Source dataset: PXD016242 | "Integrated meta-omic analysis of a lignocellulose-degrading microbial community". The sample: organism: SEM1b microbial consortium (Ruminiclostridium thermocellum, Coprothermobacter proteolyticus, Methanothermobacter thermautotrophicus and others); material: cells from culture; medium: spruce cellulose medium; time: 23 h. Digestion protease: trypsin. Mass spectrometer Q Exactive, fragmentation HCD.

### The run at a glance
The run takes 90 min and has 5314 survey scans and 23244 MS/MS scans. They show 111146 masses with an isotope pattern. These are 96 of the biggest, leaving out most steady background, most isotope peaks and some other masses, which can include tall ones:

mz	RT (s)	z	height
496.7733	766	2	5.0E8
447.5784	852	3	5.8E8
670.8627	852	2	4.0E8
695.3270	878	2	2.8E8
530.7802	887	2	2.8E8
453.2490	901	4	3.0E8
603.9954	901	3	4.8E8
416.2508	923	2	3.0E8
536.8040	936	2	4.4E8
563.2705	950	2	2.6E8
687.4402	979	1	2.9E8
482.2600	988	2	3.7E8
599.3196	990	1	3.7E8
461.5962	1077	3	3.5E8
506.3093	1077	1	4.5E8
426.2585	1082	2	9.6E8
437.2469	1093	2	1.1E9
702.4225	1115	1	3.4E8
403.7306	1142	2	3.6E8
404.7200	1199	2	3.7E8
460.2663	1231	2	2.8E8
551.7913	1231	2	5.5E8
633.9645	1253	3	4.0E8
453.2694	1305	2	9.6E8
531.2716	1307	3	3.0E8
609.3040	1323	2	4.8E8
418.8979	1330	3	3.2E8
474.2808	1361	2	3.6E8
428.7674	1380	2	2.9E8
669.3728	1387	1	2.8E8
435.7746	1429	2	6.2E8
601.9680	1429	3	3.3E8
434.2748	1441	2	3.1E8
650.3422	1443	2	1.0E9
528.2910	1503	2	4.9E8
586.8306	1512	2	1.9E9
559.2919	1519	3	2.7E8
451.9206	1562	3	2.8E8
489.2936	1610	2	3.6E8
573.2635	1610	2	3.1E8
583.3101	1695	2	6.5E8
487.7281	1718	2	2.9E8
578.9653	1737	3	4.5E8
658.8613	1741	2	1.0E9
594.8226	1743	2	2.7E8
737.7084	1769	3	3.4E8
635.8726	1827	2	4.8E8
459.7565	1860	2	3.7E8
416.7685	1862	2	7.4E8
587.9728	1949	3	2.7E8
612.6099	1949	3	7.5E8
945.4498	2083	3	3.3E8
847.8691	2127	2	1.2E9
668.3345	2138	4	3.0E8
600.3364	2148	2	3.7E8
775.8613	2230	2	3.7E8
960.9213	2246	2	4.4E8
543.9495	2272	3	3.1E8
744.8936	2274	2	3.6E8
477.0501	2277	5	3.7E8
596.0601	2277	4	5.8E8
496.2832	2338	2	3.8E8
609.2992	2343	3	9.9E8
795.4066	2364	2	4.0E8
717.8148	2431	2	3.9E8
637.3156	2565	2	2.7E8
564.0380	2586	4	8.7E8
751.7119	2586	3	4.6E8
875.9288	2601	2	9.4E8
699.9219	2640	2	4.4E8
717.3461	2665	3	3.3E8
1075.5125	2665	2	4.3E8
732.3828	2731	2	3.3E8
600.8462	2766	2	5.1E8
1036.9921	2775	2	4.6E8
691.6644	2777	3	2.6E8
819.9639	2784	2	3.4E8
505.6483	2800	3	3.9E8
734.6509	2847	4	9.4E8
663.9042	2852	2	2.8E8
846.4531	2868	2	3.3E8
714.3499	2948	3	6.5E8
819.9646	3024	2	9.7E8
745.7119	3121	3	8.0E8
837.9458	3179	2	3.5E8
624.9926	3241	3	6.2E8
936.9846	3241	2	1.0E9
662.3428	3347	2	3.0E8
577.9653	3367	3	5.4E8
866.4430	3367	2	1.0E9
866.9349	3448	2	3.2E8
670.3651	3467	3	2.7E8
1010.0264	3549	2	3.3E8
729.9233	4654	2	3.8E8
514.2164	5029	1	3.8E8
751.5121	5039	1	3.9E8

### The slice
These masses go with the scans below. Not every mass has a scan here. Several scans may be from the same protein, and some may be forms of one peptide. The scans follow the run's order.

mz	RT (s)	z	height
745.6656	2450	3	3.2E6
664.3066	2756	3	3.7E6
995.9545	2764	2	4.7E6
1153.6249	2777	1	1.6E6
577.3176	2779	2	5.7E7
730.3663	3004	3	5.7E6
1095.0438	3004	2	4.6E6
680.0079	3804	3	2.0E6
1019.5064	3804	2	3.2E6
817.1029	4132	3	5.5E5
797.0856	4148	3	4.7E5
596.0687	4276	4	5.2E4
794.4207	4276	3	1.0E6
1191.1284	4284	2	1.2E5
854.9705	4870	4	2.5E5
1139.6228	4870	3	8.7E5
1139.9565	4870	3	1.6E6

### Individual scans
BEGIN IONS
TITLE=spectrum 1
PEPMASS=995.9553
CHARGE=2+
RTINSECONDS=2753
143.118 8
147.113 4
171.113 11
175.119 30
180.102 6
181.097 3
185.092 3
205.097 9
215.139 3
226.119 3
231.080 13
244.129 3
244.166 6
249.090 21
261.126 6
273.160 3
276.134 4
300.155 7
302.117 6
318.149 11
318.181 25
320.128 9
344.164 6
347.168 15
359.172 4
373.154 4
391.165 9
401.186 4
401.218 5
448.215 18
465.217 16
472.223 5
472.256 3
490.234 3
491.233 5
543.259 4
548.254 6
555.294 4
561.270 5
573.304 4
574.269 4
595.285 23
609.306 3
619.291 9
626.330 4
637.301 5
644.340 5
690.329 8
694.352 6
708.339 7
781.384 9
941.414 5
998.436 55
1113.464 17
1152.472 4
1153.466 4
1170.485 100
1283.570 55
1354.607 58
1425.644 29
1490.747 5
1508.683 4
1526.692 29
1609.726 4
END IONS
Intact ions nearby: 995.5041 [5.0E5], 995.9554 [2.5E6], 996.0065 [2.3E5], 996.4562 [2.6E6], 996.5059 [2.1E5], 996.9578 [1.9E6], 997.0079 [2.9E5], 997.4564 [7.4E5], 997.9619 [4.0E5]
Leading candidate: FGIM(+15.99)TAALGDGC(+57.02)SVFTGDR
Confidence: confident, 99%
From: 3-phosphoshikimate 1-carboxyvinyltransferase (aroA, A3DK03, Acetivibrio thermocellus)
Annotated peaks: int GI-28 at 143.12 | int GI at 171.11 | y1 at 175.12 | b2 at 205.10 | int TAA-18 at 226.12 | int M(+15.99)T-18 at 231.08 | int TAA at 244.13 | int M(+15.99)T at 249.09 | int IM(+15.99) at 261.13 | int M(+15.99)TA-18 at 302.12 | int GIM(+15.99) at 318.15 | b3 at 318.18 | int M(+15.99)TA at 320.13 | y3 at 347.17 | int M(+15.99)TAA at 391.17 | b4-64 at 401.22 | y4 at 448.22 | b4 at 465.22 | b5-18 at 548.25 | b6-64 at 573.30 | y5 at 595.29 | a6 at 609.31 | b6-18 at 619.29 | b6 at 637.30 | b7-64 at 644.34 | b7-18 at 690.33 | y6 at 694.35 | b7 at 708.34 | y7 at 781.38 | y8 at 941.41 | y9 at 998.44 | y10 at 1113.46 | y11-18 at 1152.47 | y11-17 at 1153.47 | y11 at 1170.49 | y12 at 1283.57 | y13 at 1354.61 | y14 at 1425.64 | y15-18 at 1508.68 | y15 at 1526.69 | y16-64 at 1609.73

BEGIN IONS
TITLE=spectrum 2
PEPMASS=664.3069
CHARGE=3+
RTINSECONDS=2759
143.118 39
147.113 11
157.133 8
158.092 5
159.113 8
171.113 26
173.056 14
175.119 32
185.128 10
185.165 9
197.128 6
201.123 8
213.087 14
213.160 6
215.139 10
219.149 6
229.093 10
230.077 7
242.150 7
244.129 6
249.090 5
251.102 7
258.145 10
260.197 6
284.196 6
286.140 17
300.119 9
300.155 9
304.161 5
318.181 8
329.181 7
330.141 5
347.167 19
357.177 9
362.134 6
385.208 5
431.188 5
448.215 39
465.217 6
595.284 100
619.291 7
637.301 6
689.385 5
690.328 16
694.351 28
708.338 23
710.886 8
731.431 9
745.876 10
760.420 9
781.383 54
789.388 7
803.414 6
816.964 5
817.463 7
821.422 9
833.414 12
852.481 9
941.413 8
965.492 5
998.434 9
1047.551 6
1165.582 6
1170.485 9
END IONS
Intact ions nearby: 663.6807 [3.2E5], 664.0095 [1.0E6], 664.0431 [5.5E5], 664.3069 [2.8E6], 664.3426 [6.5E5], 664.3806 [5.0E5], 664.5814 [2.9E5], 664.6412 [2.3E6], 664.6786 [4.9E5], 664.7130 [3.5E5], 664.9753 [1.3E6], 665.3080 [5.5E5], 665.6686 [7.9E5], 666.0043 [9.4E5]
The same neutral mass as scan 1, at another charge and at about the same time. The peaks in common include scan 1's y3, y4, y5, y6, y7, y8, y9 and y11.
Leading candidate: FGIM(+15.99)TAALGDGC(+57.02)SVFTGDR
Confidence: confident, 99%
From: 3-phosphoshikimate 1-carboxyvinyltransferase (aroA, A3DK03, Acetivibrio thermocellus)
Annotated peaks: int GI-28 at 143.12 | int AL-28 at 157.13 | y1-17 at 158.09 | int GI at 171.11 | int GD at 173.06 | y1 at 175.12 | int AL at 185.13 | int GDG at 230.08 | int ALG at 242.15 | int TAA at 244.13 | int M(+15.99)T at 249.09 | int LGD at 286.14 | b3 at 318.18 | y3-17 at 330.14 | y3 at 347.17 | int ALGD at 357.18 | y4-17 at 431.19 | y4 at 448.22 | b4 at 465.22 | y5 at 595.28 | b6-18 at 619.29 | b6 at 637.30 | b7-18 at 690.33 | y6 at 694.35 | b7 at 708.34 | y7 at 781.38 | b8-18 at 803.41 | b8 at 821.42 | y8 at 941.41 | y9 at 998.43 | y11 at 1170.49

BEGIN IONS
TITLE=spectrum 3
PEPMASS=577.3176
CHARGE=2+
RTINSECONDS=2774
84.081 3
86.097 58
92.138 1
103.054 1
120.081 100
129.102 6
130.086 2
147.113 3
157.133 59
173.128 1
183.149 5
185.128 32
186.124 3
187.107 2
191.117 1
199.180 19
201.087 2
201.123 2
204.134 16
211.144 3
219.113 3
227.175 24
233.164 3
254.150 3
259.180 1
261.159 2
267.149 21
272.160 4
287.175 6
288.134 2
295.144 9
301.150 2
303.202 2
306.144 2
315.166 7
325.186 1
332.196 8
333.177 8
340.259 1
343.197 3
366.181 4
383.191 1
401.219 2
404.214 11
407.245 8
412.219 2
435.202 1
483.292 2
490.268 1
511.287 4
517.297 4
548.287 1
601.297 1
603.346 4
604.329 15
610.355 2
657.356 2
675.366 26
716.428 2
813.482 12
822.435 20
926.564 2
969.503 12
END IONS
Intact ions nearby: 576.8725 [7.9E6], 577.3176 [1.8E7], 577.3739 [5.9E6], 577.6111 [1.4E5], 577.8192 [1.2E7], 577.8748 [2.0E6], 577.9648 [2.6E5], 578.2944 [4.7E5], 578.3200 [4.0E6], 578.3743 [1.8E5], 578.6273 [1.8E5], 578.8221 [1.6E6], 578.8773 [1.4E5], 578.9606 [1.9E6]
Leading candidate: ALFFASLAEGK
Confidence: confident, 99%
From: 3-phosphoshikimate 1-carboxyvinyltransferase (aroA, A3DK03, Acetivibrio thermocellus)
Annotated peaks: Imm-K-17 at 84.08 | Imm-L/I at 86.10 | Imm-F at 120.08 | y1-18 at 129.10 | y1-17 at 130.09 | y1 at 147.11 | a2 at 157.13 | int SL-28 at 173.13 | b2 at 185.13 | y2-18 at 186.12 | y2-17 at 187.11 | int FA-28 at 191.12 | int AE at 201.09 | int SL at 201.12 | y2 at 204.13 | int FA at 219.11 | int LF-28 at 233.16 | int ASL-18 at 254.15 | int LF at 261.16 | int FF-28 at 267.15 | int ASL at 272.16 | int FAS-18 at 288.13 | int FF at 295.14 | int FAS at 306.14 | y3-18 at 315.17 | b3 at 332.20 | y3 at 333.18 | int ASLA at 343.20 | int FFA at 366.18 | y4 at 404.21 | y5 at 517.30 | y6 at 604.33 | y7-18 at 657.36 | y7 at 675.37 | y8 at 822.44 | y9 at 969.50
Likely interfering peptide: LLLPISNVVGK/2 at m/z 576.87, with b2 at 227.18 | y3 at 303.20 | b3 at 340.26 | y6 at 603.35 | y7 at 716.43 | y8 at 813.48 | y9 at 926.56

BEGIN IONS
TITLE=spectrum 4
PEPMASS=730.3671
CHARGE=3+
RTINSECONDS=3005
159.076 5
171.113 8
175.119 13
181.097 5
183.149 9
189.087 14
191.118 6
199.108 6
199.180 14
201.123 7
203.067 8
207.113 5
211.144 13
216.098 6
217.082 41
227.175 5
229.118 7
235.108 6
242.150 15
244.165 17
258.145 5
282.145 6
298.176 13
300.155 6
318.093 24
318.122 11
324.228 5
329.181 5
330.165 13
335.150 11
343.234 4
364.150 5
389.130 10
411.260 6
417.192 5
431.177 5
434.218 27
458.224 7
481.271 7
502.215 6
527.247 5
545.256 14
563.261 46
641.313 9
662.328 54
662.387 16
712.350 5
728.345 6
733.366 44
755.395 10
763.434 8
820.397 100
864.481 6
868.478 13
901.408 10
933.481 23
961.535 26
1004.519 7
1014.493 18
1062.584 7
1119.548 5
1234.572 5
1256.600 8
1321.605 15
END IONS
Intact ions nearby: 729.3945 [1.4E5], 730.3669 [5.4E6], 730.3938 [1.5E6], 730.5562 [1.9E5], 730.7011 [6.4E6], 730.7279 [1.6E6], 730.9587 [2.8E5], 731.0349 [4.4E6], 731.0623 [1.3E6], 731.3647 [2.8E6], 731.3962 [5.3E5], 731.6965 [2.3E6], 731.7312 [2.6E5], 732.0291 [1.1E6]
Leading candidate: SEIQSPLISDDALSAVEVC(+57.02)R
Confidence: confident, 99%
From: 3-phosphoshikimate 1-carboxyvinyltransferase (aroA, A3DK03, Acetivibrio thermocellus)
Annotated peaks: int SA at 159.08 | int AV at 171.11 | y1 at 175.12 | int PL-28 at 183.15 | a2 at 189.09 | int LI-28 at 199.18 | int IS at 201.12 | int SD at 203.07 | int PL at 211.14 | int QS at 216.10 | b2 at 217.08 | int LI at 227.18 | int VE at 229.12 | int IQ at 242.15 | int SAV at 258.15 | int SPL at 298.18 | int DAL at 300.16 | int SDD at 318.09 | y2-17 at 318.12 | int PLI at 324.23 | int IQS at 329.18 | b3 at 330.17 | y2 at 335.15 | int SDDA at 389.13 | int SPLI at 411.26 | y3-17 at 417.19 | int ISDD at 431.18 | y3 at 434.22 | b4 at 458.22 | b5-18 at 527.25 | b5 at 545.26 | y4 at 563.26 | int PLISDD at 641.31 | y5 at 662.33 | y6 at 733.37 | b7 at 755.40 | y7 at 820.40 | b8 at 868.48 | y8 at 933.48 | y9 at 1004.52 | y10 at 1119.55 | y11 at 1234.57 | b12 at 1256.60 | y12 at 1321.61

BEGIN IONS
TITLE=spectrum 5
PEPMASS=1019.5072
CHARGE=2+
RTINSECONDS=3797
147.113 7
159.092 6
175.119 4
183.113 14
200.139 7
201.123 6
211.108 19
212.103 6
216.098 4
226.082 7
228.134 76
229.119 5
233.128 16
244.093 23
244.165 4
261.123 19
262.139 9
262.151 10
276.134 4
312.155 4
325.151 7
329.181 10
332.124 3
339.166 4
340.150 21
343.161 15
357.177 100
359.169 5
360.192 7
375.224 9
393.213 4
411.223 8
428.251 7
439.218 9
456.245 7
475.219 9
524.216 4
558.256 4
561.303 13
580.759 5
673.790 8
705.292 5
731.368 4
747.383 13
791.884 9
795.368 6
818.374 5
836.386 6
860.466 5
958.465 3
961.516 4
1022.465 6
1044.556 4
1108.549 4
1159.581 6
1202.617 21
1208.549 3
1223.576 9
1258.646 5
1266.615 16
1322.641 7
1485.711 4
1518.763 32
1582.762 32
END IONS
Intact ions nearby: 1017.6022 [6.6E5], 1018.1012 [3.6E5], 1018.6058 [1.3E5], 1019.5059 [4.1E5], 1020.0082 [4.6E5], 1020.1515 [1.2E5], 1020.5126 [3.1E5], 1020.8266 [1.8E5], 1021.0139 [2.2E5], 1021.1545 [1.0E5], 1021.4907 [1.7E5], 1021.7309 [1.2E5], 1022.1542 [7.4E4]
Leading candidate: LNEVPYVDM(+15.99)TLWWLDK
Confidence: confident, 99%
From: 3-phosphoshikimate 1-carboxyvinyltransferase (aroA, A3DK03, Acetivibrio thermocellus)
Annotated peaks: y1 at 147.11 | Imm-W at 159.09 | a2 at 200.14 | int EV-28 at 201.12 | b2-17 at 211.11 | int NE-28 at 216.10 | int NE-18 at 226.08 | b2 at 228.13 | int EV at 229.12 | int PY-28 at 233.13 | int NE at 244.09 | int PY at 261.12 | y2 at 262.14 | int NEV-18 at 325.15 | a3 at 329.18 | b3-18 at 339.17 | b3-17 at 340.15 | int NEV at 343.16 | b3 at 357.18 | int VPY at 360.19 | y3 at 375.22 | a4 at 428.25 | b4-17 at 439.22 | b4 at 456.25 | int PYVD at 475.22 | y4 at 561.30 | y5 at 747.38 | y12^2 at 791.88 | y6 at 860.47 | y7 at 961.52 | y8-64 at 1044.56 | y8 at 1108.55 | y9-64 at 1159.58 | y9 at 1223.58 | y10-64 at 1258.65 | y10 at 1322.64 | y11 at 1485.71 | y12-64 at 1518.76 | y12 at 1582.76

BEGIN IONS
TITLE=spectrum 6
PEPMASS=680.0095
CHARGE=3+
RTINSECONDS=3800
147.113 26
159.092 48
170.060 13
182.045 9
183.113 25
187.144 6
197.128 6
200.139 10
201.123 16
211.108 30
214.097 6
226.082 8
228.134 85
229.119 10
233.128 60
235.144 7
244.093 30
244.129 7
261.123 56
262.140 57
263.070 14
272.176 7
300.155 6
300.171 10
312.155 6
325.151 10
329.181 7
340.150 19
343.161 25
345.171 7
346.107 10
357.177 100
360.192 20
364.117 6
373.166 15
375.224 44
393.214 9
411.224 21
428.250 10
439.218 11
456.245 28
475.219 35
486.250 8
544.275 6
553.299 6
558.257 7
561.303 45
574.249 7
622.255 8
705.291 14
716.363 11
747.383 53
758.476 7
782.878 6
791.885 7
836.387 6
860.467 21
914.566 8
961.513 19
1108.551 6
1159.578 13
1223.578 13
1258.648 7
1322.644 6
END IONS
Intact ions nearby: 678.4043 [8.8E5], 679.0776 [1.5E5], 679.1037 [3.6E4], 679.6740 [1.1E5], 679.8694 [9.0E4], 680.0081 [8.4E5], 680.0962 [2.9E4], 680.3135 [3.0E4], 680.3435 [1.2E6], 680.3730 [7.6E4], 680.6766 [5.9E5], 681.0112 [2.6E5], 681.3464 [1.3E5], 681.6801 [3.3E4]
The same neutral mass as scan 5, at another charge and at about the same time. Shared peaks include scan 5's y4, y5, y6, y7, y8, y9, y10 and y12^2.
Leading candidate: LNEVPYVDM(+15.99)TLWWLDK
Confidence: confident, 99%
From: 3-phosphoshikimate 1-carboxyvinyltransferase (aroA, A3DK03, Acetivibrio thermocellus)
Annotated peaks: y1 at 147.11 | Imm-W at 159.09 | int VP at 197.13 | a2 at 200.14 | int EV-28 at 201.12 | b2-17 at 211.11 | int NE-18 at 226.08 | b2 at 228.13 | int EV at 229.12 | int PY-28 at 233.13 | int NE at 244.09 | y2-18 at 244.13 | int PY at 261.12 | y2 at 262.14 | int DM(+15.99) at 263.07 | int LW-28 at 272.18 | int LW at 300.17 | int NEV-18 at 325.15 | a3 at 329.18 | b3-17 at 340.15 | int NEV at 343.16 | int WW-28 at 345.17 | int DM(+15.99)T-18 at 346.11 | b3 at 357.18 | int VPY at 360.19 | int DM(+15.99)T at 364.12 | int WW at 373.17 | y3 at 375.22 | a4 at 428.25 | b4-17 at 439.22 | b4 at 456.25 | int PYVD at 475.22 | int LWW at 486.25 | y4-17 at 544.28 | b5 at 553.30 | y4 at 561.30 | int PYVDM(+15.99) at 622.26 | b6 at 716.36 | y5 at 747.38 | y12-18^2 at 782.88 | y12^2 at 791.89 | y6 at 860.47 | y7 at 961.51 | y8 at 1108.55 | y9-64 at 1159.58 | y9 at 1223.58 | y10-64 at 1258.65 | y10 at 1322.64

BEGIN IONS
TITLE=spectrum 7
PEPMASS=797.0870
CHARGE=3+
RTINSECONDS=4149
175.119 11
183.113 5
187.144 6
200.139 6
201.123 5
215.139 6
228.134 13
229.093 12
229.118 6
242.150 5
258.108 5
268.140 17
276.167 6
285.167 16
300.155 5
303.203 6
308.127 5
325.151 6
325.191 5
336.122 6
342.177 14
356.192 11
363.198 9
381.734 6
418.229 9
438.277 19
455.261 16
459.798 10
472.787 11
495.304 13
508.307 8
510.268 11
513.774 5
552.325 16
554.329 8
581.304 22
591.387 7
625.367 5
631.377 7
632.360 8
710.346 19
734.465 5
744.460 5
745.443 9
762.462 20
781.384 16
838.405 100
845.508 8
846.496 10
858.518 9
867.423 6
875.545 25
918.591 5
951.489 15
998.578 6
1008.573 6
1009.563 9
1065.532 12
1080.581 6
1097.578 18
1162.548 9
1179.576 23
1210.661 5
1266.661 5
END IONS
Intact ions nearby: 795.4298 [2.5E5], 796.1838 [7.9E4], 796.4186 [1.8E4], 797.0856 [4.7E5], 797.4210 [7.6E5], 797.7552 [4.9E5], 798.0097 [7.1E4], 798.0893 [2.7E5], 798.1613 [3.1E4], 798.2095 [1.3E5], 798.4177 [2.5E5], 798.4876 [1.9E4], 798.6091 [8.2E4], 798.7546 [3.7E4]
Leading candidate: QRPLGPLLC(+47.98)AINNLGAEAFSTR
Confidence: probable, 90%
From: 3-phosphoshikimate 1-carboxyvinyltransferase (aroA, A3DK03, Acetivibrio thermocellus)
Annotated peaks: y1 at 175.12 | int IN-28 at 200.14 | int IN at 228.13 | int NN at 229.09 | int LGA at 242.15 | int GAE at 258.11 | b2-17 at 268.14 | y2 at 276.17 | b2 at 285.17 | b6^2 at 325.19 | int LC(+47.98)A at 336.12 | int INN at 342.18 | int NLGA at 356.19 | y3 at 363.20 | b7^2 at 381.73 | b8^2 at 438.28 | int INNL at 455.26 | b4 at 495.30 | y4 at 510.27 | b9^2 at 513.77 | b5 at 552.33 | y5 at 581.30 | int PLGPLL at 591.39 | y6 at 710.35 | a7 at 734.47 | b7-17 at 745.44 | b7 at 762.46 | y7 at 781.38 | y8 at 838.41 | b8-17 at 858.52 | b8 at 875.55 | y9 at 951.49 | y10 at 1065.53 | b10 at 1097.58 | y11-17 at 1162.55 | y11 at 1179.58 | b11 at 1210.66

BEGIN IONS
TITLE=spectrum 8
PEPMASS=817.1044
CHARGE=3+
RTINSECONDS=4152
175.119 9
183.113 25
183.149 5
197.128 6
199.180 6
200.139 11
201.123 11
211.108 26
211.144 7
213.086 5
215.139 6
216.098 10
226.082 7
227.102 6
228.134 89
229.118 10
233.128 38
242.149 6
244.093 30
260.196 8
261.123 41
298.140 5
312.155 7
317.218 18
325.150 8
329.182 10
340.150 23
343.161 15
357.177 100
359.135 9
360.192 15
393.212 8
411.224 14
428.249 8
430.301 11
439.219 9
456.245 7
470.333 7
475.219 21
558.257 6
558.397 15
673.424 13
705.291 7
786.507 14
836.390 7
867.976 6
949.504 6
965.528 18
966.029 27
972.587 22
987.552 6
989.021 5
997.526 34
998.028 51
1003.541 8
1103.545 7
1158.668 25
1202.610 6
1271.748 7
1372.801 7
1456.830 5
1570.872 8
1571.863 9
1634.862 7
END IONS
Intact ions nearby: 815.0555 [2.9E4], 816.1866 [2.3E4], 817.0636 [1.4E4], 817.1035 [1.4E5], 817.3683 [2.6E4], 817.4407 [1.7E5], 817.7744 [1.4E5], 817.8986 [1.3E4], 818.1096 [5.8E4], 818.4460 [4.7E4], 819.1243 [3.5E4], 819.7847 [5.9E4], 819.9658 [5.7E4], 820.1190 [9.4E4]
Compared with scan 6, this peptide measures about 411.28 Da heavier. Recurring here: scan 6's b2, b3 and b4. Moved by the same mass: scan 6's y1 to 558.40 (y5 here), y2 to 673.42 (y6 here), y3 to 786.51 (y7 here), y4 to 972.59 (y8 here), y5 to 1158.67 (y9 here).
Leading candidate: LNEVPYVDM(+15.99)TLWWLDKLGIK
Confidence: confident, 99%
From: 3-phosphoshikimate 1-carboxyvinyltransferase (aroA, A3DK03, Acetivibrio thermocellus)
Annotated peaks: int VP at 197.13 | a2 at 200.14 | int EV-28 at 201.12 | b2-17 at 211.11 | int TL at 215.14 | int NE-28 at 216.10 | int NE-18 at 226.08 | b2 at 228.13 | int EV at 229.12 | int PY-28 at 233.13 | int NE at 244.09 | y2 at 260.20 | int PY at 261.12 | y3 at 317.22 | int NEV-18 at 325.15 | a3 at 329.18 | b3-17 at 340.15 | int NEV at 343.16 | b3 at 357.18 | int VPY at 360.19 | a4 at 428.25 | y4 at 430.30 | b4-17 at 439.22 | b4 at 456.25 | int PYVD at 475.22 | y5 at 558.40 | y6 at 673.42 | y7 at 786.51 | y16-64^2 at 965.53 | y16-64^2+i at 966.03 | y8 at 972.59 | y16-17^2 at 989.02 | y16^2 at 997.53 | y16^2+i at 998.03 | y9 at 1158.67 | y10 at 1271.75 | y11 at 1372.80 | y13-64 at 1570.87 | y13-64+i at 1571.86 | y13 at 1634.86

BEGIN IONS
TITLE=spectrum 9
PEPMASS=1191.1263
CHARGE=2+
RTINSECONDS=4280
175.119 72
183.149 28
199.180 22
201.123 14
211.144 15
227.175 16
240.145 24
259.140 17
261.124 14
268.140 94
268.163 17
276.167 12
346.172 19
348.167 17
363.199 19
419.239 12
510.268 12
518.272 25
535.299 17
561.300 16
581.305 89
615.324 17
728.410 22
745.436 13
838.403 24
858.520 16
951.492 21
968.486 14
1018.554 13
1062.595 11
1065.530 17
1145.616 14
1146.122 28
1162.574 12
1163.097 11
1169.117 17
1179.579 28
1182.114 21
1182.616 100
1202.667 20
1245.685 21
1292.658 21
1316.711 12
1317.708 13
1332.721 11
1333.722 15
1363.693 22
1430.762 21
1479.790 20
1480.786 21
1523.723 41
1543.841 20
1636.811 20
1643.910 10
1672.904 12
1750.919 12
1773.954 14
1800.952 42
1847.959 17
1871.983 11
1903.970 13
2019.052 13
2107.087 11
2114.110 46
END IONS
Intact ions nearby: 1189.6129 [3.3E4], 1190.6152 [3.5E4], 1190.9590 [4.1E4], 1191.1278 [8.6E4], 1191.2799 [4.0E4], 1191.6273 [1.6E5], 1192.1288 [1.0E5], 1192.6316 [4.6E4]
Against scan 7, the neutral mass is about 8.00 Da lighter. Shared peaks include scan 7's y2, y3, y4, y5, y8, y9, y10 and y11. Shifted by that mass: that scan's b11 to 1202.67.
Leading candidate: (-17.03)-QRPLGPLLC(+57.02)AINNLGAEAFSTR
Confidence: confident, 99%
From: 3-phosphoshikimate 1-carboxyvinyltransferase (aroA, A3DK03, Acetivibrio thermocellus)
Annotated peaks: y1 at 175.12 | int PL-28 at 183.15 | int LL-28 at 199.18 | int PL at 211.14 | int LL at 227.18 | a2 at 240.15 | y2-17 at 259.14 | b2 at 268.14 | int PLG at 268.16 | y2 at 276.17 | y3-17 at 346.17 | b3-17 at 348.17 | y3 at 363.20 | y4 at 510.27 | b5-17 at 518.27 | b5 at 535.30 | y5 at 581.31 | b6-17 at 615.32 | b7-17 at 728.41 | b7 at 745.44 | y8 at 838.40 | b8 at 858.52 | y9 at 951.49 | b9 at 1018.55 | y10 at 1065.53 | y11 at 1179.58 | p-18^2 at 1182.11 | p-17^2 at 1182.62 | b11 at 1202.67 | y12 at 1292.66 | b12 at 1316.71 | b12+i at 1317.71 | y13 at 1363.69 | b13 at 1430.76 | y14 at 1523.72 | b14 at 1543.84 | y15 at 1636.81 | b17 at 1800.95 | b18 at 1871.98 | y18 at 1903.97 | b19 at 2019.05 | y20 at 2114.11

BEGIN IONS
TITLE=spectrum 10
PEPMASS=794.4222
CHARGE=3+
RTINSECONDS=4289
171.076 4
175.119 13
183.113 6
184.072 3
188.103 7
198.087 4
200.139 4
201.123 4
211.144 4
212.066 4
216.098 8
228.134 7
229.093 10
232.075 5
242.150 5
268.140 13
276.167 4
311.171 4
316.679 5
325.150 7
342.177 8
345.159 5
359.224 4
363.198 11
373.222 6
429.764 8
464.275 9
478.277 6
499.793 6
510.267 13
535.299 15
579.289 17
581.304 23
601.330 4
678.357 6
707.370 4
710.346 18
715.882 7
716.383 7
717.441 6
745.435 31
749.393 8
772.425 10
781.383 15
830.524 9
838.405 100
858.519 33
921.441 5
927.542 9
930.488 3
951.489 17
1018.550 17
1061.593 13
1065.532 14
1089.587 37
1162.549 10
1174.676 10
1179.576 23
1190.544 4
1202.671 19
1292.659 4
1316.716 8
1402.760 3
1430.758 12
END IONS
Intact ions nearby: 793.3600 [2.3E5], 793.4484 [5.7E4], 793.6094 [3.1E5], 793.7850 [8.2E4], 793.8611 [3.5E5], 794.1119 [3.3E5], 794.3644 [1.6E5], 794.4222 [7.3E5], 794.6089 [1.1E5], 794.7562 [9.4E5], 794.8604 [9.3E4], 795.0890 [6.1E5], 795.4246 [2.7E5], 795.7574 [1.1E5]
The same neutral mass as scan 9, at another charge and at about the same time. The peaks in common include scan 9's y3, y4, y5, y8, y9, y10, y11 and y12.
Leading candidate: (-17.03)-QRPLGPLLC(+57.02)AINNLGAEAFSTR
Confidence: confident, 99%
From: 3-phosphoshikimate 1-carboxyvinyltransferase (aroA, A3DK03, Acetivibrio thermocellus)
Annotated peaks: y1 at 175.12 | int IN-28 at 200.14 | int PL at 211.14 | int IN at 228.13 | int NN at 229.09 | int C(+57.02)A at 232.08 | int LGA at 242.15 | b2 at 268.14 | y2 at 276.17 | b6^2 at 316.68 | int INN at 342.18 | int LC(+57.02)A at 345.16 | y3 at 363.20 | b7^2 at 373.22 | b8^2 at 429.76 | b4 at 478.28 | y4 at 510.27 | b5 at 535.30 | y5 at 581.30 | b13-17^2 at 707.37 | y6 at 710.35 | b13^2 at 715.88 | b13^2+i at 716.38 | a7 at 717.44 | b7 at 745.44 | b14^2 at 772.43 | y7 at 781.38 | a8 at 830.52 | y8 at 838.41 | b8 at 858.52 | y9 at 951.49 | b9 at 1018.55 | a10 at 1061.59 | y10 at 1065.53 | b10 at 1089.59 | y11-17 at 1162.55 | a11 at 1174.68 | y11 at 1179.58 | b11 at 1202.67 | y12 at 1292.66 | b12 at 1316.72 | a13 at 1402.76 | b13 at 1430.76

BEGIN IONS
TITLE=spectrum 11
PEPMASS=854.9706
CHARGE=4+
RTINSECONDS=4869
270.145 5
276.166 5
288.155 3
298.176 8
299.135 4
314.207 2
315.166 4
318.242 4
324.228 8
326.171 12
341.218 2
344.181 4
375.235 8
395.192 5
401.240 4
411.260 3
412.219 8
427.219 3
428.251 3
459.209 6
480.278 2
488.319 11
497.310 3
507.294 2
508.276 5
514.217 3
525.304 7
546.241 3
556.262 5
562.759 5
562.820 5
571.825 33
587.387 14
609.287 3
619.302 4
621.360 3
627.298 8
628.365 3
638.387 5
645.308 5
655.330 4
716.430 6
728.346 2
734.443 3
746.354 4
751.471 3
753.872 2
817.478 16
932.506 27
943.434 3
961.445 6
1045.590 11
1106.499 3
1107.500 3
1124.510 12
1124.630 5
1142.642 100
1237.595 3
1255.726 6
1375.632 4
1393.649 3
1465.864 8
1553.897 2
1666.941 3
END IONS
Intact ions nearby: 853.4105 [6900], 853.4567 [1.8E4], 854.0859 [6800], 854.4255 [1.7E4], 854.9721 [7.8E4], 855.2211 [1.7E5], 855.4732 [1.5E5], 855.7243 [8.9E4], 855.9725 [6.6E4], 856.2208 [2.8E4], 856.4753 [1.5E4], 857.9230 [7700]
Leading candidate: TEIDSVTSQYLSSILINSPLIPLDTEVIVTR
Confidence: confident, 99%
From: 3-phosphoshikimate 1-carboxyvinyltransferase (aroA, A3DK03, Acetivibrio thermocellus)
Annotated peaks: int SVT-18 at 270.15 | y2 at 276.17 | int SVT at 288.16 | int SPL at 298.18 | int NSP at 299.14 | int SIL at 314.21 | int INS at 315.17 | int PLI at 324.23 | b3-18 at 326.17 | int LIN at 341.22 | b3 at 344.18 | y3 at 375.24 | int LSSI at 401.24 | int SPLI at 411.26 | int INSP at 412.22 | int PLDT at 427.22 | int LINS at 428.25 | b4 at 459.21 | y4 at 488.32 | b5 at 546.24 | int PLDTE at 556.26 | y10-18^2 at 562.82 | y10^2 at 571.83 | y5 at 587.39 | b6-18 at 627.30 | y11^2 at 628.37 | b6 at 645.31 | int PLDTEV at 655.33 | y6 at 716.43 | b7-18 at 728.35 | b7 at 746.35 | y7 at 817.48 | y8 at 932.51 | b9-18 at 943.43 | b9 at 961.45 | y9 at 1045.59 | b10-18 at 1106.50 | b10-18+i at 1107.50 | b10 at 1124.51 | y10-18 at 1124.63 | y10 at 1142.64 | b11 at 1237.60 | y11 at 1255.73 | b13-18 at 1393.65 | y13 at 1465.86 | y15 at 1666.94

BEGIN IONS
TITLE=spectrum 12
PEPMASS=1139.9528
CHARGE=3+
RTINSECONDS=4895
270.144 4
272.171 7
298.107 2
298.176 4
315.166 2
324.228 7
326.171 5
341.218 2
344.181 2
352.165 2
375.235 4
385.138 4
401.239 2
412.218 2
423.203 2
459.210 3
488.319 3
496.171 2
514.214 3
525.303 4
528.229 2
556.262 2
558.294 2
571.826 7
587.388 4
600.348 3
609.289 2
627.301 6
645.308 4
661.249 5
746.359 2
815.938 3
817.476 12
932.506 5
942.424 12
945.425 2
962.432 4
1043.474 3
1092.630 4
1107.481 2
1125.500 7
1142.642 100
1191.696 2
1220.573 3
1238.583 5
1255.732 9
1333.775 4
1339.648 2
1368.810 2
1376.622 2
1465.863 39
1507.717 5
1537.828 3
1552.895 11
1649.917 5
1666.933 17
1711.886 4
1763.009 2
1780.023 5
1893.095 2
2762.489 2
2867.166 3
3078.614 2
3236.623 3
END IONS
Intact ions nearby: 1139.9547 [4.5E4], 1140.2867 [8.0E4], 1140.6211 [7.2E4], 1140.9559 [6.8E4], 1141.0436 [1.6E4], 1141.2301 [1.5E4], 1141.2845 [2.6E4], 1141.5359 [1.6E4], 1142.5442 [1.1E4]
Against scan 11, this peptide measures about 0.98 Da heavier. Shared peaks include scan 11's y5, y7, y8, y10, y10^2, y11, y13 and y15. Shifted by that mass: scan 11's b9 to 962.43, b10 to 1125.50, b11 to 1238.58.
Leading candidate: TEIDSVTSQ(+0.98)YLSSILINSPLIPLDTEVIVTR
Confidence: confident, 98%
From: 3-phosphoshikimate 1-carboxyvinyltransferase (aroA, A3DK03, Acetivibrio thermocellus)
Annotated peaks: int SPL at 298.18 | int INS at 315.17 | int PLI at 324.23 | b3-18 at 326.17 | int LIN at 341.22 | b3 at 344.18 | y3 at 375.24 | int LSSI at 401.24 | int INSP at 412.22 | b4 at 459.21 | y4 at 488.32 | b5-18 at 528.23 | int PLDTE at 556.26 | y10^2 at 571.83 | y5 at 587.39 | b6-18 at 627.30 | b6 at 645.31 | b7 at 746.36 | y7 at 817.48 | y8 at 932.51 | b9 at 962.43 | b10-18 at 1107.48 | b10 at 1125.50 | y10 at 1142.64 | b11-18 at 1220.57 | b11 at 1238.58 | y11 at 1255.73 | y12 at 1368.81 | y13 at 1465.86 | b14-18 at 1507.72 | y28^2 at 1537.83 | y14 at 1552.90 | y15-17 at 1649.92 | y15 at 1666.93 | y16-17 at 1763.01 | y16 at 1780.02 | y17 at 1893.10

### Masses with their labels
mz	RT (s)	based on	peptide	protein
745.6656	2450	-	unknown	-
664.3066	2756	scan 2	FGIM(+15.99)TAALGDGC(+57.02)SVFTGDR	aroA
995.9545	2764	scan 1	FGIM(+15.99)TAALGDGC(+57.02)SVFTGDR	aroA
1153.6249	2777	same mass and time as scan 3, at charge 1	ALFFASLAEGK	aroA
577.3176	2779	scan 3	ALFFASLAEGK	aroA
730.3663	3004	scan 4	SEIQSPLISDDALSAVEVC(+57.02)R	aroA
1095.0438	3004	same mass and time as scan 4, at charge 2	SEIQSPLISDDALSAVEVC(+57.02)R	aroA
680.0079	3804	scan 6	LNEVPYVDM(+15.99)TLWWLDK	aroA
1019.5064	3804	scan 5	LNEVPYVDM(+15.99)TLWWLDK	aroA
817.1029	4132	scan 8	LNEVPYVDM(+15.99)TLWWLDKLGIK	aroA
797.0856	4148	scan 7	QRPLGPLLC(+47.98)AINNLGAEAFSTR	aroA
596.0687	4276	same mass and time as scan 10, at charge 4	(-17.03)-QRPLGPLLC(+57.02)AINNLGAEAFSTR	aroA
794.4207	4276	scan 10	(-17.03)-QRPLGPLLC(+57.02)AINNLGAEAFSTR	aroA
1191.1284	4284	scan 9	(-17.03)-QRPLGPLLC(+57.02)AINNLGAEAFSTR	aroA
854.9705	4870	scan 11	TEIDSVTSQYLSSILINSPLIPLDTEVIVTR	aroA
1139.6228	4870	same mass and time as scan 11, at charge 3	TEIDSVTSQYLSSILINSPLIPLDTEVIVTR	aroA
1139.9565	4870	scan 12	TEIDSVTSQ(+0.98)YLSSILINSPLIPLDTEVIVTR	aroA

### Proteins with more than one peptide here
- Scans 1, 2, 3, 4, 5, 6, 7, 8, 9, 10, 11 and 12: 7 peptides of 3-phosphoshikimate 1-carboxyvinyltransferase (aroA, A3DK03, Acetivibrio thermocellus). These scans cover residues 26-56, 96-114, 118-139 and 157-207 of its 423 residues.